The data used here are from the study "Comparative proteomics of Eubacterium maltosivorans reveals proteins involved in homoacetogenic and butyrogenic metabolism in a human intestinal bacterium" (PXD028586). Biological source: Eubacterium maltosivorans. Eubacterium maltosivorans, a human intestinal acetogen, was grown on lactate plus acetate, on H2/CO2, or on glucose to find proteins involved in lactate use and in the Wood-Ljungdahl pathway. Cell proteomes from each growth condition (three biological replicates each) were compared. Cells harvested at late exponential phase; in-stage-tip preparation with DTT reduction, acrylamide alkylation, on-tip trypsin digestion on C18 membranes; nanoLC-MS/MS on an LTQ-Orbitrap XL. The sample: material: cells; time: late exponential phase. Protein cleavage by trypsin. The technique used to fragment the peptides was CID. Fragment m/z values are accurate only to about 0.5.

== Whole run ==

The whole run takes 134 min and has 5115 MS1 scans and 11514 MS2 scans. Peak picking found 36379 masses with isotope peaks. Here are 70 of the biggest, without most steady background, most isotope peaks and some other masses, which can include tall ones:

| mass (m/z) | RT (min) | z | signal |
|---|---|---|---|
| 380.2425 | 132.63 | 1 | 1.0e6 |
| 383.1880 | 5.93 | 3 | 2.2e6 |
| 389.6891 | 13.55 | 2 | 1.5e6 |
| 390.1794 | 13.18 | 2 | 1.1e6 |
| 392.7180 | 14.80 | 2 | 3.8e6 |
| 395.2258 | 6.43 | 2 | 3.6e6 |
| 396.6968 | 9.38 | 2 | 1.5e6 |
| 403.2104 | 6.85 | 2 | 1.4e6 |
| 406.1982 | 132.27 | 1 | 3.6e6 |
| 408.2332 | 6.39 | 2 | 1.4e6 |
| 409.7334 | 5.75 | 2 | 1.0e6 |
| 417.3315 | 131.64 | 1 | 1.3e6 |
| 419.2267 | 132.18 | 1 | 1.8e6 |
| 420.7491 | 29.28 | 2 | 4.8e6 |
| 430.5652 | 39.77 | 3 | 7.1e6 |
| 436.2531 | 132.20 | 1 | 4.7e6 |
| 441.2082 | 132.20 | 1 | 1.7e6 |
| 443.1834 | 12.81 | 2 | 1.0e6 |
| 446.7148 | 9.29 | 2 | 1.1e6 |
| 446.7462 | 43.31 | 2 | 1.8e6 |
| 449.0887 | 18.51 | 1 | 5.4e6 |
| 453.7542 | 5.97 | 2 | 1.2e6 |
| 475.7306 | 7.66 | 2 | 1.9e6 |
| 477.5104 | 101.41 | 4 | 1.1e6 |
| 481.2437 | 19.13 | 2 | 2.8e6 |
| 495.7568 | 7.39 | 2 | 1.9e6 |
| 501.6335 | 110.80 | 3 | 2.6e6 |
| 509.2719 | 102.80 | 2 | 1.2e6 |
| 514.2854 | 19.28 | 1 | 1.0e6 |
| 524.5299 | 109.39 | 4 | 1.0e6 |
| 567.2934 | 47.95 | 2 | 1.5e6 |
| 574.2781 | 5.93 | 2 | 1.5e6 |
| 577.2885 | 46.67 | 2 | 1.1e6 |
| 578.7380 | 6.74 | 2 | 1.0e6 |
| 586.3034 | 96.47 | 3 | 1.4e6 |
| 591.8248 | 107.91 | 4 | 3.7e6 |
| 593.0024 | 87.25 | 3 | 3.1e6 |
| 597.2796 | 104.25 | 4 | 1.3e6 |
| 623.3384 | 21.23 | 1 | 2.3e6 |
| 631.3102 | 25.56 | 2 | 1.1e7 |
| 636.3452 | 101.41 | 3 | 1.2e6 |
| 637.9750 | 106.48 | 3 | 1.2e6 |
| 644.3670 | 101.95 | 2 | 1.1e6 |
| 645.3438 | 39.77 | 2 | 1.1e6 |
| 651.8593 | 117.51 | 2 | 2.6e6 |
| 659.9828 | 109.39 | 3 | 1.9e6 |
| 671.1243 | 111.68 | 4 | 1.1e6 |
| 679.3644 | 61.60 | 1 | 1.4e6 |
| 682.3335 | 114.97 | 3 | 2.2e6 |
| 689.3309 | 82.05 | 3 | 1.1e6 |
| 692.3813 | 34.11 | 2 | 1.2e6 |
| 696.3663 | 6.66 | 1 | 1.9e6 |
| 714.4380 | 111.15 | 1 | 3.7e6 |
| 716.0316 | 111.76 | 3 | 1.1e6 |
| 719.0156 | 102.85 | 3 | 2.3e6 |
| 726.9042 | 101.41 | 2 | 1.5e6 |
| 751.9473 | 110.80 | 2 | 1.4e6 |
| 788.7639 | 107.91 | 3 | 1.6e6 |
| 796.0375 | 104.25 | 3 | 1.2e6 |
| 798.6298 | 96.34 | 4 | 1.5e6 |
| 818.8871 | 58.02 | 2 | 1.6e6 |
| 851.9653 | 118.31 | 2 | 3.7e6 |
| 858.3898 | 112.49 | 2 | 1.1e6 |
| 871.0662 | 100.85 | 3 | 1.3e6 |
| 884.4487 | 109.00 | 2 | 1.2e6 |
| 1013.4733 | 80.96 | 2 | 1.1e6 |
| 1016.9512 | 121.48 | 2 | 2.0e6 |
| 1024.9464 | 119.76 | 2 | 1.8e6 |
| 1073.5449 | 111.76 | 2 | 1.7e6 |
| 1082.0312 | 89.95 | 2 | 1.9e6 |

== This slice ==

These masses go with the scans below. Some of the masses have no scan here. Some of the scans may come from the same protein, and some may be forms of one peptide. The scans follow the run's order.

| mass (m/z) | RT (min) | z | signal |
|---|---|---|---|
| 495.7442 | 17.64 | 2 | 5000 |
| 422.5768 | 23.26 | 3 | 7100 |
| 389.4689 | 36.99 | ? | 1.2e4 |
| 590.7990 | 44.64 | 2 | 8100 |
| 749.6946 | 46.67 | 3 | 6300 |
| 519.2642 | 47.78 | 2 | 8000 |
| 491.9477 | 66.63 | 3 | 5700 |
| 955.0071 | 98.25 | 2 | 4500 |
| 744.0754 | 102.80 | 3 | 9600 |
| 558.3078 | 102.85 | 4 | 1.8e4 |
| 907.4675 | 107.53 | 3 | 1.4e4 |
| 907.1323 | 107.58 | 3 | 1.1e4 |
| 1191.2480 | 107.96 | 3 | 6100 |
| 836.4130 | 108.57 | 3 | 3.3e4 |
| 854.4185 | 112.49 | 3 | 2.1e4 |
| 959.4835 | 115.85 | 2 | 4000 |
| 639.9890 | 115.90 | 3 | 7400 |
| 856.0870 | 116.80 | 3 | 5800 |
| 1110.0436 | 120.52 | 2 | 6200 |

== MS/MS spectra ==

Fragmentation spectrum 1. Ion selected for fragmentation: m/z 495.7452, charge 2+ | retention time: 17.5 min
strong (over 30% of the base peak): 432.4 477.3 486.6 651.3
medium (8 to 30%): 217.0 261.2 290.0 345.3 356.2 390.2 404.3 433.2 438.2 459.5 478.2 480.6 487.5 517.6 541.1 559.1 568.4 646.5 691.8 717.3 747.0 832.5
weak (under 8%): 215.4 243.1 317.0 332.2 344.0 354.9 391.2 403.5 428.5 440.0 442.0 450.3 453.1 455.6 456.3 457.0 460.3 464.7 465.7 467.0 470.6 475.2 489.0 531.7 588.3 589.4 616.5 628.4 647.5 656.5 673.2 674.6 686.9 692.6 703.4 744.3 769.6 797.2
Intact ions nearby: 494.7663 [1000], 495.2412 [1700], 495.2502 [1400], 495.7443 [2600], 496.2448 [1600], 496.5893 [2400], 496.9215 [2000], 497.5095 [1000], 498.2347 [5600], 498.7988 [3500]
Top hit: GTDEGVSGLR (confidence 99%)
Assigned peaks:
mz,ion
345.3,y3+
432.4,y4+
433.2,y4+ iso1
486.6,precursor-H2O++
541.1,b6-H2O+
559.1,b6+
588.3,y6+
628.4,b7-H2O+
646.5,b7+
647.5,b7+ iso1
703.4,b8+
717.3,y7+
832.5,y8+

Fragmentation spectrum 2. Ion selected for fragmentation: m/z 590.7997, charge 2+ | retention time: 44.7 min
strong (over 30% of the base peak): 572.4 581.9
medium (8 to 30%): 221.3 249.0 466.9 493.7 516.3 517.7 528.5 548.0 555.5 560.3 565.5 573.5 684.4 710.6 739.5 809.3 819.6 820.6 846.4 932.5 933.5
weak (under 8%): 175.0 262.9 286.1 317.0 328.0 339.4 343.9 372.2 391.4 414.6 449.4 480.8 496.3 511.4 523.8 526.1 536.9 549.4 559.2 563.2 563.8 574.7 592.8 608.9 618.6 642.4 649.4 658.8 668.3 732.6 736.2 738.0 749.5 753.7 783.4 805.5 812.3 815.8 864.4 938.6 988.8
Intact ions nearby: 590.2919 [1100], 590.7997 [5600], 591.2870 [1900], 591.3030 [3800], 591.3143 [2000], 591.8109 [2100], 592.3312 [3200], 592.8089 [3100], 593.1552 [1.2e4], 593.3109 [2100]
Top hit: FTLSDTAQAAR (confidence 99%)
Assigned peaks:
mz,ion
449.4,b4+
466.9,y9++
516.3,y5+
581.9,precursor-H2O++
819.6,y8+
820.6,y8+ iso1
846.4,b8-H2O+
864.4,b8+
932.5,y9+
933.5,y9+ iso1

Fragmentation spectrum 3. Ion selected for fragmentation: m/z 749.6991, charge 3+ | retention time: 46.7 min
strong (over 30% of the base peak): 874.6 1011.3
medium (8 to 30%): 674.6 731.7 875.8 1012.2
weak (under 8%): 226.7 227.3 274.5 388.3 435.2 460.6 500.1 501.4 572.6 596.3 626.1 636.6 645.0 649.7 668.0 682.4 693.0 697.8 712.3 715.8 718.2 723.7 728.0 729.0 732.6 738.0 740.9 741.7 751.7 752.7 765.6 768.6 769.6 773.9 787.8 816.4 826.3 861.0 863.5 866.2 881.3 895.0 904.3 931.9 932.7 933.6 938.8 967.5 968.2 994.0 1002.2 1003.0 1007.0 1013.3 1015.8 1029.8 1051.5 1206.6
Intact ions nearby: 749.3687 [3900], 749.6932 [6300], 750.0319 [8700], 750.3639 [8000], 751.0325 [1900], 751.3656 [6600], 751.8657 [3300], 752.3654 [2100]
Top hit: unassigned

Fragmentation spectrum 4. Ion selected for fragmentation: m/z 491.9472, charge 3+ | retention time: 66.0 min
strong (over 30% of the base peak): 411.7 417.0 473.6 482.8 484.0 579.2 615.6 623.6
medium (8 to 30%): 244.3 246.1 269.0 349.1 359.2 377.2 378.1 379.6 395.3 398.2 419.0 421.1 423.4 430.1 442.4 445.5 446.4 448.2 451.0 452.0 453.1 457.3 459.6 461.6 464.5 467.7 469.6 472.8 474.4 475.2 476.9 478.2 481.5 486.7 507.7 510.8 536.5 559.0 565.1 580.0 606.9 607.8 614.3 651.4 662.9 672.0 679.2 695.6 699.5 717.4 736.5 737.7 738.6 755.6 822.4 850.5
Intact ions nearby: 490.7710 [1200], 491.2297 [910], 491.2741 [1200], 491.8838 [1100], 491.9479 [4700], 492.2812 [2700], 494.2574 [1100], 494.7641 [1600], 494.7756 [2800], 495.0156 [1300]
Top hit: MLLGLTKPTSGEVK (confidence 98%)
Assigned peaks:
mz,ion
246.1,y2+
359.2,y7++
379.6,b7++
423.4,y8++
473.6,y9++
478.2,b9++
559.0,y11++
615.6,y12++
672.0,y13++
717.4,y7+

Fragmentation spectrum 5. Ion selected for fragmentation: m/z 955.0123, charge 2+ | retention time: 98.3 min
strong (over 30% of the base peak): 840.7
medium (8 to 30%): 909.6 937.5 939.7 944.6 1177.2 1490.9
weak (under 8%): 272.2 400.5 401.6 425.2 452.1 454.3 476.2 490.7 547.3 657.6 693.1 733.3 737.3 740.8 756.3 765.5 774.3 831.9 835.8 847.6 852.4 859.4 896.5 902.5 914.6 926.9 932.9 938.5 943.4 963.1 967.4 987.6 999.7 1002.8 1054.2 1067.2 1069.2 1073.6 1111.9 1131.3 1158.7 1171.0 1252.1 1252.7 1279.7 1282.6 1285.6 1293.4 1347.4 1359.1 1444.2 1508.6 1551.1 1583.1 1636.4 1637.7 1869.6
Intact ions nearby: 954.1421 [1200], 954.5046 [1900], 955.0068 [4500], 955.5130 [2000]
Top hit: DIPPVTDTQSLDIIQPR via the M+1 peak (confidence 99%)
Assigned peaks:
mz,ion
272.2,y2+
840.7,y15++
967.4,b9+
1282.6,b12+
1285.6,y11+
1490.9,b14-H2O+
1508.6,b14+

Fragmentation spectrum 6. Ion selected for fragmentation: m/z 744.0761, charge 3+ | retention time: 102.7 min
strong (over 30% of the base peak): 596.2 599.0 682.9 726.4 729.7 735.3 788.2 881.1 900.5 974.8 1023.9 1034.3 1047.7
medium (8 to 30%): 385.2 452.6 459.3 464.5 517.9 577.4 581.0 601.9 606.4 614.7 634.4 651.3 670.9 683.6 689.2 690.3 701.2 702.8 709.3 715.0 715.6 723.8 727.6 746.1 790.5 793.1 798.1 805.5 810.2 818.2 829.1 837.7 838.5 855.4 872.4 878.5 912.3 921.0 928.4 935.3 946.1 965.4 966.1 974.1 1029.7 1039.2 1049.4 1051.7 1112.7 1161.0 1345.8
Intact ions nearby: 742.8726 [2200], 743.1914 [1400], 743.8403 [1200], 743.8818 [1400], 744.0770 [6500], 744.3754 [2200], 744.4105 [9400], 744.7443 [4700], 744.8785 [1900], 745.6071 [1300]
Top hit: LAVGESVAEALRPIQTEYKR (confidence 90%)
Assigned peaks:
mz,ion
459.3,y11+++
464.5,b10++
517.9,y8++
596.2,y9++
599.0,b12++
682.9,y18+++
788.2,y13++
837.7,y14++
881.1,y15++
974.1,y17++
1023.9,y18++
1034.3,y8+

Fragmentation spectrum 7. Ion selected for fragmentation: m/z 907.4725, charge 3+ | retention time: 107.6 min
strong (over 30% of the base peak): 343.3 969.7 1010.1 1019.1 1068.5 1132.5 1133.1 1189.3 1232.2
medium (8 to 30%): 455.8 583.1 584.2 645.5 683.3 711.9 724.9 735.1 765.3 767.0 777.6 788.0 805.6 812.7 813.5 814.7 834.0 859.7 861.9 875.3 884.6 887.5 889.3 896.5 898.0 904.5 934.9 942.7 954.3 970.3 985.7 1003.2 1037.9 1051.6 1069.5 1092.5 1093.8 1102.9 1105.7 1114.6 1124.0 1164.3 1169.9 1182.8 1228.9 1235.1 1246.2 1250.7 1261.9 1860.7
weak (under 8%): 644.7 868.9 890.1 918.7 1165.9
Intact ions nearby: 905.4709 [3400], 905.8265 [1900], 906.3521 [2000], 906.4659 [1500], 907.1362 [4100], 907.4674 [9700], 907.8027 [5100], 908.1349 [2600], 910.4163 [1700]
Top hit: NDLIQVVESPAGTGHEAQIDGLSIAGK via the M+1 peak (confidence 90%)
Assigned peaks:
mz,ion
343.3,b3+
584.2,b5+
645.5,y7+
683.3,b6+
777.6,y16++
812.7,y17++
861.9,y18++
969.7,y20++
1010.1,y21-H2O++
1019.1,y21++
1037.9,b20++
1068.5,y22++
1132.5,y23++
1189.3,y24++
1246.2,y25++

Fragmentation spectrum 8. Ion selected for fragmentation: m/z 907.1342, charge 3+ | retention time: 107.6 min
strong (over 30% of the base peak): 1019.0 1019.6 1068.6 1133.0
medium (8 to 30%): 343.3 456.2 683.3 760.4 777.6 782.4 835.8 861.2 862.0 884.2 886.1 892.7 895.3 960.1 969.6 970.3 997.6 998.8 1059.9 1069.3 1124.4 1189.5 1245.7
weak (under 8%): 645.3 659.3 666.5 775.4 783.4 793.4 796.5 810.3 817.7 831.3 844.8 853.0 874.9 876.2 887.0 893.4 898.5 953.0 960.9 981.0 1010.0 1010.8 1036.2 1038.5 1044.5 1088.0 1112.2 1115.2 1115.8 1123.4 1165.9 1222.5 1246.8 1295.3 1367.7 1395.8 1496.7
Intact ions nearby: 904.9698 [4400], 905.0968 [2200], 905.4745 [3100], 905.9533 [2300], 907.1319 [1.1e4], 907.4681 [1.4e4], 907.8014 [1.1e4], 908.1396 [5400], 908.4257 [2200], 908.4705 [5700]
Top hit: NDLIQVVESPAGTGHEAQIDGLSIAGK (confidence 99%)
Assigned peaks:
mz,ion
343.3,b3+
456.2,b4+
645.3,y7+
683.3,b6+
760.4,y8+
777.6,y16++
782.4,b7+
783.4,b7+ iso1
861.2,y18++
969.6,y20++
1019.0,y21++
1068.6,y22++
1133.0,y23++
1189.5,y24++
1245.7,y25++
1395.8,y14+
1496.7,y15+

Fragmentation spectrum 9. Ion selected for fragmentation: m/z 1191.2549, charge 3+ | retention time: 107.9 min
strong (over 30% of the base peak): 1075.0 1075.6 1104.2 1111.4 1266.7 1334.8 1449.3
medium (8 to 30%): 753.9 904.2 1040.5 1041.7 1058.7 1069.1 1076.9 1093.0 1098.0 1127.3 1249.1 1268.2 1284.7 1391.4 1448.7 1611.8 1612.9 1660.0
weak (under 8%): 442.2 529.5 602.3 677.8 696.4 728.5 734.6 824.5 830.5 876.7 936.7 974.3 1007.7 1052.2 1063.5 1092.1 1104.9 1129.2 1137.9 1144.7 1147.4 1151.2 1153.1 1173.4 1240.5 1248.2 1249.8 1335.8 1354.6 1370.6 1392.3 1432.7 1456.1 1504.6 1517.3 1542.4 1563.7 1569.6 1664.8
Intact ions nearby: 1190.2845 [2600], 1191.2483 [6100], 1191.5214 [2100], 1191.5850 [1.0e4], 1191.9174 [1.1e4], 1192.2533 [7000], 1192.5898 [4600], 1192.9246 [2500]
Top hit: DFSPTQDITAQDIQENEATISNIPINDQKPTK (confidence 90%)
Assigned peaks:
mz,ion
734.6,y13++
830.5,y7+
1040.5,y9+
1058.7,b10-H2O+
1069.1,y29-H2O+++
1075.0,y29+++
1104.2,y30+++
1127.3,y20++
1249.1,y22++
1249.8,y11-H2O+
1266.7,b23++
1334.8,y24++
1391.4,y25++
1432.7,b13+
1448.7,y26++
1563.7,y28++
1611.8,y29++

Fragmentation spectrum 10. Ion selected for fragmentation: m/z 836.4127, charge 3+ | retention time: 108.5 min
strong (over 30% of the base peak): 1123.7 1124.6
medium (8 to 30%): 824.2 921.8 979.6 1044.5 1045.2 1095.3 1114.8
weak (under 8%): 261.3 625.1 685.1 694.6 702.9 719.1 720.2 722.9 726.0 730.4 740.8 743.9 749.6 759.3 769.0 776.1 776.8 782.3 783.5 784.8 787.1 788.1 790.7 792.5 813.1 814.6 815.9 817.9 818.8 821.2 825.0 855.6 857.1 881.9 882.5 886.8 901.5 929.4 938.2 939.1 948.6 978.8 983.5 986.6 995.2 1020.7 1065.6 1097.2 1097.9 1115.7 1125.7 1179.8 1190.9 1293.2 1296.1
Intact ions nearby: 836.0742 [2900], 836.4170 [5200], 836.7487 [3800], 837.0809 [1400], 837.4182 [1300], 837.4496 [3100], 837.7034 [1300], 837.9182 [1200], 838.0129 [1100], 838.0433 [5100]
Top hit: FIGTMNYEYAGTKELNEALVSR via the M+1 peak (confidence 95%)
Assigned peaks:
mz,ion
261.3,b2+
694.6,y13++
776.1,y14++
901.5,y8+
921.8,y16++
1044.5,y18++
1095.3,y19++
1114.8,y20-H2O++ or b20-NH3++
1123.7,y20++

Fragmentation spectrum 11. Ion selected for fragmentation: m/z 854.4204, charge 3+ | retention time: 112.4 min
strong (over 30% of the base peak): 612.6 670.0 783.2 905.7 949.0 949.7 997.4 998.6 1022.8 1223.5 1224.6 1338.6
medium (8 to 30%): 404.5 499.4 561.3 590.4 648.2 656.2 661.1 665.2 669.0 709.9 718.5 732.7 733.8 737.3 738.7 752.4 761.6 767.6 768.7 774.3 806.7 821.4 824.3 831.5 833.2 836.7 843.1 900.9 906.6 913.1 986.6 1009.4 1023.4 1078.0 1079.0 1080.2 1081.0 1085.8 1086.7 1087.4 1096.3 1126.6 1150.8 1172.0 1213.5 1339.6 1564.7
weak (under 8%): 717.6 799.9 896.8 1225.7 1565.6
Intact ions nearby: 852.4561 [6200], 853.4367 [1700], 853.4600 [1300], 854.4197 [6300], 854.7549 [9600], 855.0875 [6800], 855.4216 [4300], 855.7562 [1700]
Top hit: FNQQFSPTFKLPEPYFGETGAR (confidence 99%)
Assigned peaks:
mz,ion
499.4,y9++
590.4,y6+
612.6,y11++
648.2,b5-NH3+
665.2,b5+
669.0,y12++
670.0,b11++
709.9,b12-NH3++ or b12-H2O++
718.5,b12++
732.7,y13++
737.3,y7+
752.4,b6+
767.6,y20+++
774.3,b13-NH3++ or b13-H2O++
783.2,b13++
806.7,y14++
831.5,b14++
905.7,y16++
913.1,b15++
949.0,y17++
986.6,b16++
997.4,y9+
998.6,y9+ iso1
1022.8,y18++
1086.7,y19++
1150.8,y20++
1223.5,y11+
1224.6,y11+ iso1
1338.6,b11+
1339.6,b11+ iso1
1564.7,b13+
1565.6,b13+ iso1

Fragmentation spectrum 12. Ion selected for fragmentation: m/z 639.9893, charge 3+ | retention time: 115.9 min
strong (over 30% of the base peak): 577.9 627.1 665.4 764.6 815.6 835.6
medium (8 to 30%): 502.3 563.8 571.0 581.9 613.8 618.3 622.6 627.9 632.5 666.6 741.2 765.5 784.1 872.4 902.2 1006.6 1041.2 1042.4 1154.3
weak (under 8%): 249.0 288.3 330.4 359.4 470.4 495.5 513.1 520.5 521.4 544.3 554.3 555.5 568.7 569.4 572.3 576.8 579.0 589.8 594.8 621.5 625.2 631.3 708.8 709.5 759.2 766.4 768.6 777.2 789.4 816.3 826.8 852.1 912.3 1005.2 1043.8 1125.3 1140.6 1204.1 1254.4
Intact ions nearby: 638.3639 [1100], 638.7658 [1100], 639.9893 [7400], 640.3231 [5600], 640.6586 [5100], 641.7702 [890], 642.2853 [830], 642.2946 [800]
Top hit: TFDQYEKEIVYDVIR (confidence 99%)
Assigned peaks:
mz,ion
249.0,b2+
288.3,y2+
502.3,y4+
521.4,b8++
577.9,b9++
618.3,b10-H2O++
627.1,b10++
632.5,y10++
665.4,y5+
666.6,y5+ iso1
708.8,b11++
764.6,y6+
765.5,y6+ iso1
784.1,b6+
815.6,b13++
835.6,y13++
872.4,b14++
912.3,b7+
1006.6,y8+
1041.2,b8+
1042.4,b8+ iso1
1154.3,b9+

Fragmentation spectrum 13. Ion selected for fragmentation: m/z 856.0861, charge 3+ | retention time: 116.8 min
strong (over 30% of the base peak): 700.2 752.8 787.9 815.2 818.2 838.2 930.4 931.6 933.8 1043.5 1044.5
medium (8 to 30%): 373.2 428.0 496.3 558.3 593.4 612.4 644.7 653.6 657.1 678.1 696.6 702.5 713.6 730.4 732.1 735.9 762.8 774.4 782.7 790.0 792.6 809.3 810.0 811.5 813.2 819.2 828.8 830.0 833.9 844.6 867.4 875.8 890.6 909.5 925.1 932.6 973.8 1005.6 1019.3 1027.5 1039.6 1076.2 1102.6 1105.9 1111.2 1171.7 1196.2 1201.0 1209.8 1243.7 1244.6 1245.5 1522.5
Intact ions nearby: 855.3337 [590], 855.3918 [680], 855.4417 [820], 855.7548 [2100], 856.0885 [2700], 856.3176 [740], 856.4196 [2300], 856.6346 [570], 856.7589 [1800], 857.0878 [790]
Top hit: MSKSDENINGFVSLLDDPDTVIR via the M+1 peak (confidence 98%)
Assigned peaks:
mz,ion
612.4,b11++
678.1,b6+
700.2,y6+
752.8,b14-H2O++
809.3,b15-H2O++
815.2,y7+
818.2,b15++
875.8,b16++
930.4,y8+
931.6,y8+ iso1
933.8,b17++
1019.3,b9+
1039.6,b19++
1043.5,y9+
1044.5,y9+ iso1
1076.2,b10+
1196.2,b22++
1243.7,y11+
1244.6,y11+ iso1
1522.5,b14+

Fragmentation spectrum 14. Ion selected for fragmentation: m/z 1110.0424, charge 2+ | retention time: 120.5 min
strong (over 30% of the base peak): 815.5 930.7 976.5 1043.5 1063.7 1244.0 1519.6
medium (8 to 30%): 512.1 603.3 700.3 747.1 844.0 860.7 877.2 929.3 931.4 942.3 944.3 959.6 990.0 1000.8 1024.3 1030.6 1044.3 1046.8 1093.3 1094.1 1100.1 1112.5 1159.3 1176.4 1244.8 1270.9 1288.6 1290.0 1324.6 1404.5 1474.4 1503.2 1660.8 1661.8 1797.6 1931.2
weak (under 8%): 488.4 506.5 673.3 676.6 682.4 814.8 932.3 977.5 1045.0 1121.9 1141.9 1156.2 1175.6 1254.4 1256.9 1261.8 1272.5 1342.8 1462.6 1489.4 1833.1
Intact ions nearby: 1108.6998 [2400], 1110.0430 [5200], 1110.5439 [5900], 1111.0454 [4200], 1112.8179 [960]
Top hit: SDENINGFVSLLDDPDTVIR (confidence 99%)
Assigned peaks:
mz,ion
488.4,y4+
603.3,y5+
673.3,b6+
682.4,y6-H2O+
700.3,y6+
815.5,y7+
877.2,b8+
930.7,y8+
976.5,b9+
977.5,b9+ iso1
1043.5,y9+
1063.7,b10+
1176.4,b11+
1244.0,y11+
1244.8,y11+ iso1
1261.8,a12+
1272.5,b12-NH3+
1342.8,y12+
1404.5,b13+
1519.6,b14+
1660.8,y15+
1661.8,y15+ iso1

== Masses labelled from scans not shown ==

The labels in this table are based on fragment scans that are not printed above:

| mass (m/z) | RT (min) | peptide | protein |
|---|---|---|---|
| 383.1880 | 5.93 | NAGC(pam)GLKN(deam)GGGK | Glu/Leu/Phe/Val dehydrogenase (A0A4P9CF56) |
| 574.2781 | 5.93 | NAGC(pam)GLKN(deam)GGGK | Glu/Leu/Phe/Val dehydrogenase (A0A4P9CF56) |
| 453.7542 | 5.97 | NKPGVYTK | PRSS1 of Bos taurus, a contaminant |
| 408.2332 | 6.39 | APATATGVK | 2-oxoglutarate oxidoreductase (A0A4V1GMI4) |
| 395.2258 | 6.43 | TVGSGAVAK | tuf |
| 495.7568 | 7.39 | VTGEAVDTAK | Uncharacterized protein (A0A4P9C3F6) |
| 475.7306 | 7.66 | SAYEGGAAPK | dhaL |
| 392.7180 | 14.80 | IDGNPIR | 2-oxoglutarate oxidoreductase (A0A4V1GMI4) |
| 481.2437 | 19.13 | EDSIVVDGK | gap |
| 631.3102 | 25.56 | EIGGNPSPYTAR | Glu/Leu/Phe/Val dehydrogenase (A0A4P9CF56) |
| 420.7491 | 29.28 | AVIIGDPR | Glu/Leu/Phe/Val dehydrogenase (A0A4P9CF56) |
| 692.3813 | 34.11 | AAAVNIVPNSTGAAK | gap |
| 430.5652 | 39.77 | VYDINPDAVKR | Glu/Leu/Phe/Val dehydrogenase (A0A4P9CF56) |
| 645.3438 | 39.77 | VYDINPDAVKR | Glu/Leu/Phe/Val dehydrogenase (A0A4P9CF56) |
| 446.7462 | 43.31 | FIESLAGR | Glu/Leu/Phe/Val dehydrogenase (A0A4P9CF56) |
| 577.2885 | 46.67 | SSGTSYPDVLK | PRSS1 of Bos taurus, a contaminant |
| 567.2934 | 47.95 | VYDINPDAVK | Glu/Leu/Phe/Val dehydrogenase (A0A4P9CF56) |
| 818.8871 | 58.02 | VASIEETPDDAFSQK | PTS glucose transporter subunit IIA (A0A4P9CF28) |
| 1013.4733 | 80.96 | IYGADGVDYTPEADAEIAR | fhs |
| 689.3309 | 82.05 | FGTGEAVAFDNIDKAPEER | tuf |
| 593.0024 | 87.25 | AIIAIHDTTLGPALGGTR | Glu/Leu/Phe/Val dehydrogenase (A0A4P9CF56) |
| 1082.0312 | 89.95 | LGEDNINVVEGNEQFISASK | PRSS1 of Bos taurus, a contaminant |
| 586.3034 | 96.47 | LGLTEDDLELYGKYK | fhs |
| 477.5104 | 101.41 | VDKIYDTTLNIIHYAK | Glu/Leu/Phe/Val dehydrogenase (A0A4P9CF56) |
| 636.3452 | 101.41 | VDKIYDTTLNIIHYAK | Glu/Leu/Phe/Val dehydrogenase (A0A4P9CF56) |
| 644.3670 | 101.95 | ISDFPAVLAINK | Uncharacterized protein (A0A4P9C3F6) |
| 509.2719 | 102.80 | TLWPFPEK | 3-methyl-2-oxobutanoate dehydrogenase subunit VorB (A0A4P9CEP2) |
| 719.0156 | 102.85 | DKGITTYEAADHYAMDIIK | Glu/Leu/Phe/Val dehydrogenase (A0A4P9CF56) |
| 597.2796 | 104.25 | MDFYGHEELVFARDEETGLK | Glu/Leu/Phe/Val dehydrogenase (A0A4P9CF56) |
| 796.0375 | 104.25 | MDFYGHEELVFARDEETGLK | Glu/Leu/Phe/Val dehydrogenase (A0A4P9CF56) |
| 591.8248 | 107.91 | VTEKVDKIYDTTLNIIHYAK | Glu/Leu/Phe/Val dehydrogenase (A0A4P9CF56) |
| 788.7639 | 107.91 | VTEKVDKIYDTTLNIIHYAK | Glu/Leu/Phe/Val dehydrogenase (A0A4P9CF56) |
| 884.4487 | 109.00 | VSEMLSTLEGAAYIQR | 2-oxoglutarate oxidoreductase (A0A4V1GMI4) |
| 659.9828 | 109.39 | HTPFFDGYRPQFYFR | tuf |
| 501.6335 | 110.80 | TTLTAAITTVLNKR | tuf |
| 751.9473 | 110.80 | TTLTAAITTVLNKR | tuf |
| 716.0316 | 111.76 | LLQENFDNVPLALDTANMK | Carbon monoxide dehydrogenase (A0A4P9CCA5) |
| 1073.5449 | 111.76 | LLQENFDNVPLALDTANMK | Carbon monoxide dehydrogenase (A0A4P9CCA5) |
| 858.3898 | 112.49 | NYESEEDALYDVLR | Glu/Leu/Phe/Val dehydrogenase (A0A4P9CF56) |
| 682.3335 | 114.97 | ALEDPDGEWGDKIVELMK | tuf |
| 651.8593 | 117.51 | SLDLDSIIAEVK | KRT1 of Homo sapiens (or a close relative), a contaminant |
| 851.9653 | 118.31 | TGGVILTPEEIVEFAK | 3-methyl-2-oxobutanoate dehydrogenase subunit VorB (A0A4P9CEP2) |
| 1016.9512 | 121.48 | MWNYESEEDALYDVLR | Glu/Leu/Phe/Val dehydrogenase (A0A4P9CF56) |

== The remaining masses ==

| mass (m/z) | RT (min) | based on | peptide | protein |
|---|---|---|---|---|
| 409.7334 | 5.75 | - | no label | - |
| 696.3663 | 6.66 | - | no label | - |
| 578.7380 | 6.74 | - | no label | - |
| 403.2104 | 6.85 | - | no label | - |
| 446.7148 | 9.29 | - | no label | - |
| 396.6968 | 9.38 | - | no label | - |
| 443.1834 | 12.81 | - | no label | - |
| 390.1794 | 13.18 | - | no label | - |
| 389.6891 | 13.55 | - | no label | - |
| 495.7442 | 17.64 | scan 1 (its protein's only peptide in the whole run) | GTDEGVSGLR | Alanine:cation symporter family protein (A0A4P9CBL1) (rests on one peptide) |
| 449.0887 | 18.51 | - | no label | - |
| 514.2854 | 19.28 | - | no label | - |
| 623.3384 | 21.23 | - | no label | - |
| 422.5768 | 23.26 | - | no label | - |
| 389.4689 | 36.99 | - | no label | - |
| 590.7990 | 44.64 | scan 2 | FTLSDTAQAAR | ABC transporter ATP-binding protein (A0A4P9CES2) |
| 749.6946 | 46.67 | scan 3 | no label | - |
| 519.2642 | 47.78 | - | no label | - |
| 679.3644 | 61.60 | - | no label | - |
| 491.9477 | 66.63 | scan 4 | MLLGLTKPTSGEVK | ABC transporter ATP-binding protein (A0A4P9CES2) |
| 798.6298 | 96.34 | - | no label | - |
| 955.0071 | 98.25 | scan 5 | DIPPVTDTQSLDIIQPR via the M+1 peak | UPF0182 protein CPZ25_011895 (A0A4P9C8Z3) |
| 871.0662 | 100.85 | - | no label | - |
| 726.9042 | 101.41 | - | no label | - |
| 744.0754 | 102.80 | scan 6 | LAVGESVAEALRPIQTEYKR | trpS |
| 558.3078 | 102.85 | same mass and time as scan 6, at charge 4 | LAVGESVAEALRPIQTEYKR | trpS |
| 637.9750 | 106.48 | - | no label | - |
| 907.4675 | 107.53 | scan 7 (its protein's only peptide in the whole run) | NDLIQVVESPAGTGHEAQIDGLSIAGK via the M+1 peak | Penicillin-binding transpeptidase domain-containing protein (A0A4P9CDA2) (rests on one peptide) |
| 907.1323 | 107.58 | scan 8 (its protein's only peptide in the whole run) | NDLIQVVESPAGTGHEAQIDGLSIAGK | Penicillin-binding transpeptidase domain-containing protein (A0A4P9CDA2) (rests on one peptide) |
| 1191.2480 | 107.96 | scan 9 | DFSPTQDITAQDIQENEATISNIPINDQKPTK | UPF0182 protein CPZ25_011895 (A0A4P9C8Z3) |
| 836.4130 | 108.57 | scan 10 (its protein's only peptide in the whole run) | FIGTMNYEYAGTKELNEALVSR via the M+1 peak | MoxR family ATPase (A0A4P9C8E0) (rests on one peptide) |
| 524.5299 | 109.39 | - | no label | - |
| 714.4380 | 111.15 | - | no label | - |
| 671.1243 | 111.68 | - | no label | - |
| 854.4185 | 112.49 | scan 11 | FNQQFSPTFKLPEPYFGETGAR | trpS |
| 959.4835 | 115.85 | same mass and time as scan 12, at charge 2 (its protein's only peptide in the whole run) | TFDQYEKEIVYDVIR | MoxR family ATPase (A0A4P9C8E0) (rests on one peptide) |
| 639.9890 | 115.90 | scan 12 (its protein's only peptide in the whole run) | TFDQYEKEIVYDVIR | MoxR family ATPase (A0A4P9C8E0) (rests on one peptide) |
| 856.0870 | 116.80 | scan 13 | MSKSDENINGFVSLLDDPDTVIR via the M+1 peak | trpS |
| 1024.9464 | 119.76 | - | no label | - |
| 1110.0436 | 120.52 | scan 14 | SDENINGFVSLLDDPDTVIR | trpS |
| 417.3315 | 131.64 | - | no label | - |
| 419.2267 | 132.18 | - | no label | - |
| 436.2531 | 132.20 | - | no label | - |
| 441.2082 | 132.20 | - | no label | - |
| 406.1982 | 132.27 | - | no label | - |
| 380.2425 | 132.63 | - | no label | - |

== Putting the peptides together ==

- Scans 2 and 4: 2 peptides of ABC transporter ATP-binding protein (CPZ25_019670, A0A4P9CES2). These scans cover residues 51-64 and 232-242 of its 308 residues.
- Scans 5 and 9: 2 peptides of UPF0182 protein CPZ25_011895 (CPZ25_011895, A0A4P9C8Z3). These scans cover residues 340-371 and 455-471 of its 924 residues.
- Scans 6, 11, 13 and 14: 4 peptides of Tryptophan--tRNA ligase (trpS, A0A4V1GMD9). These scans cover residues 167-188, 199-221 and 276-295 of its 334 residues.
- Scans 10 and 12: 2 peptides of MoxR family ATPase (CPZ25_010620, A0A4P9C8E0). These scans cover residues 172-193 and 277-291 of its 304 residues.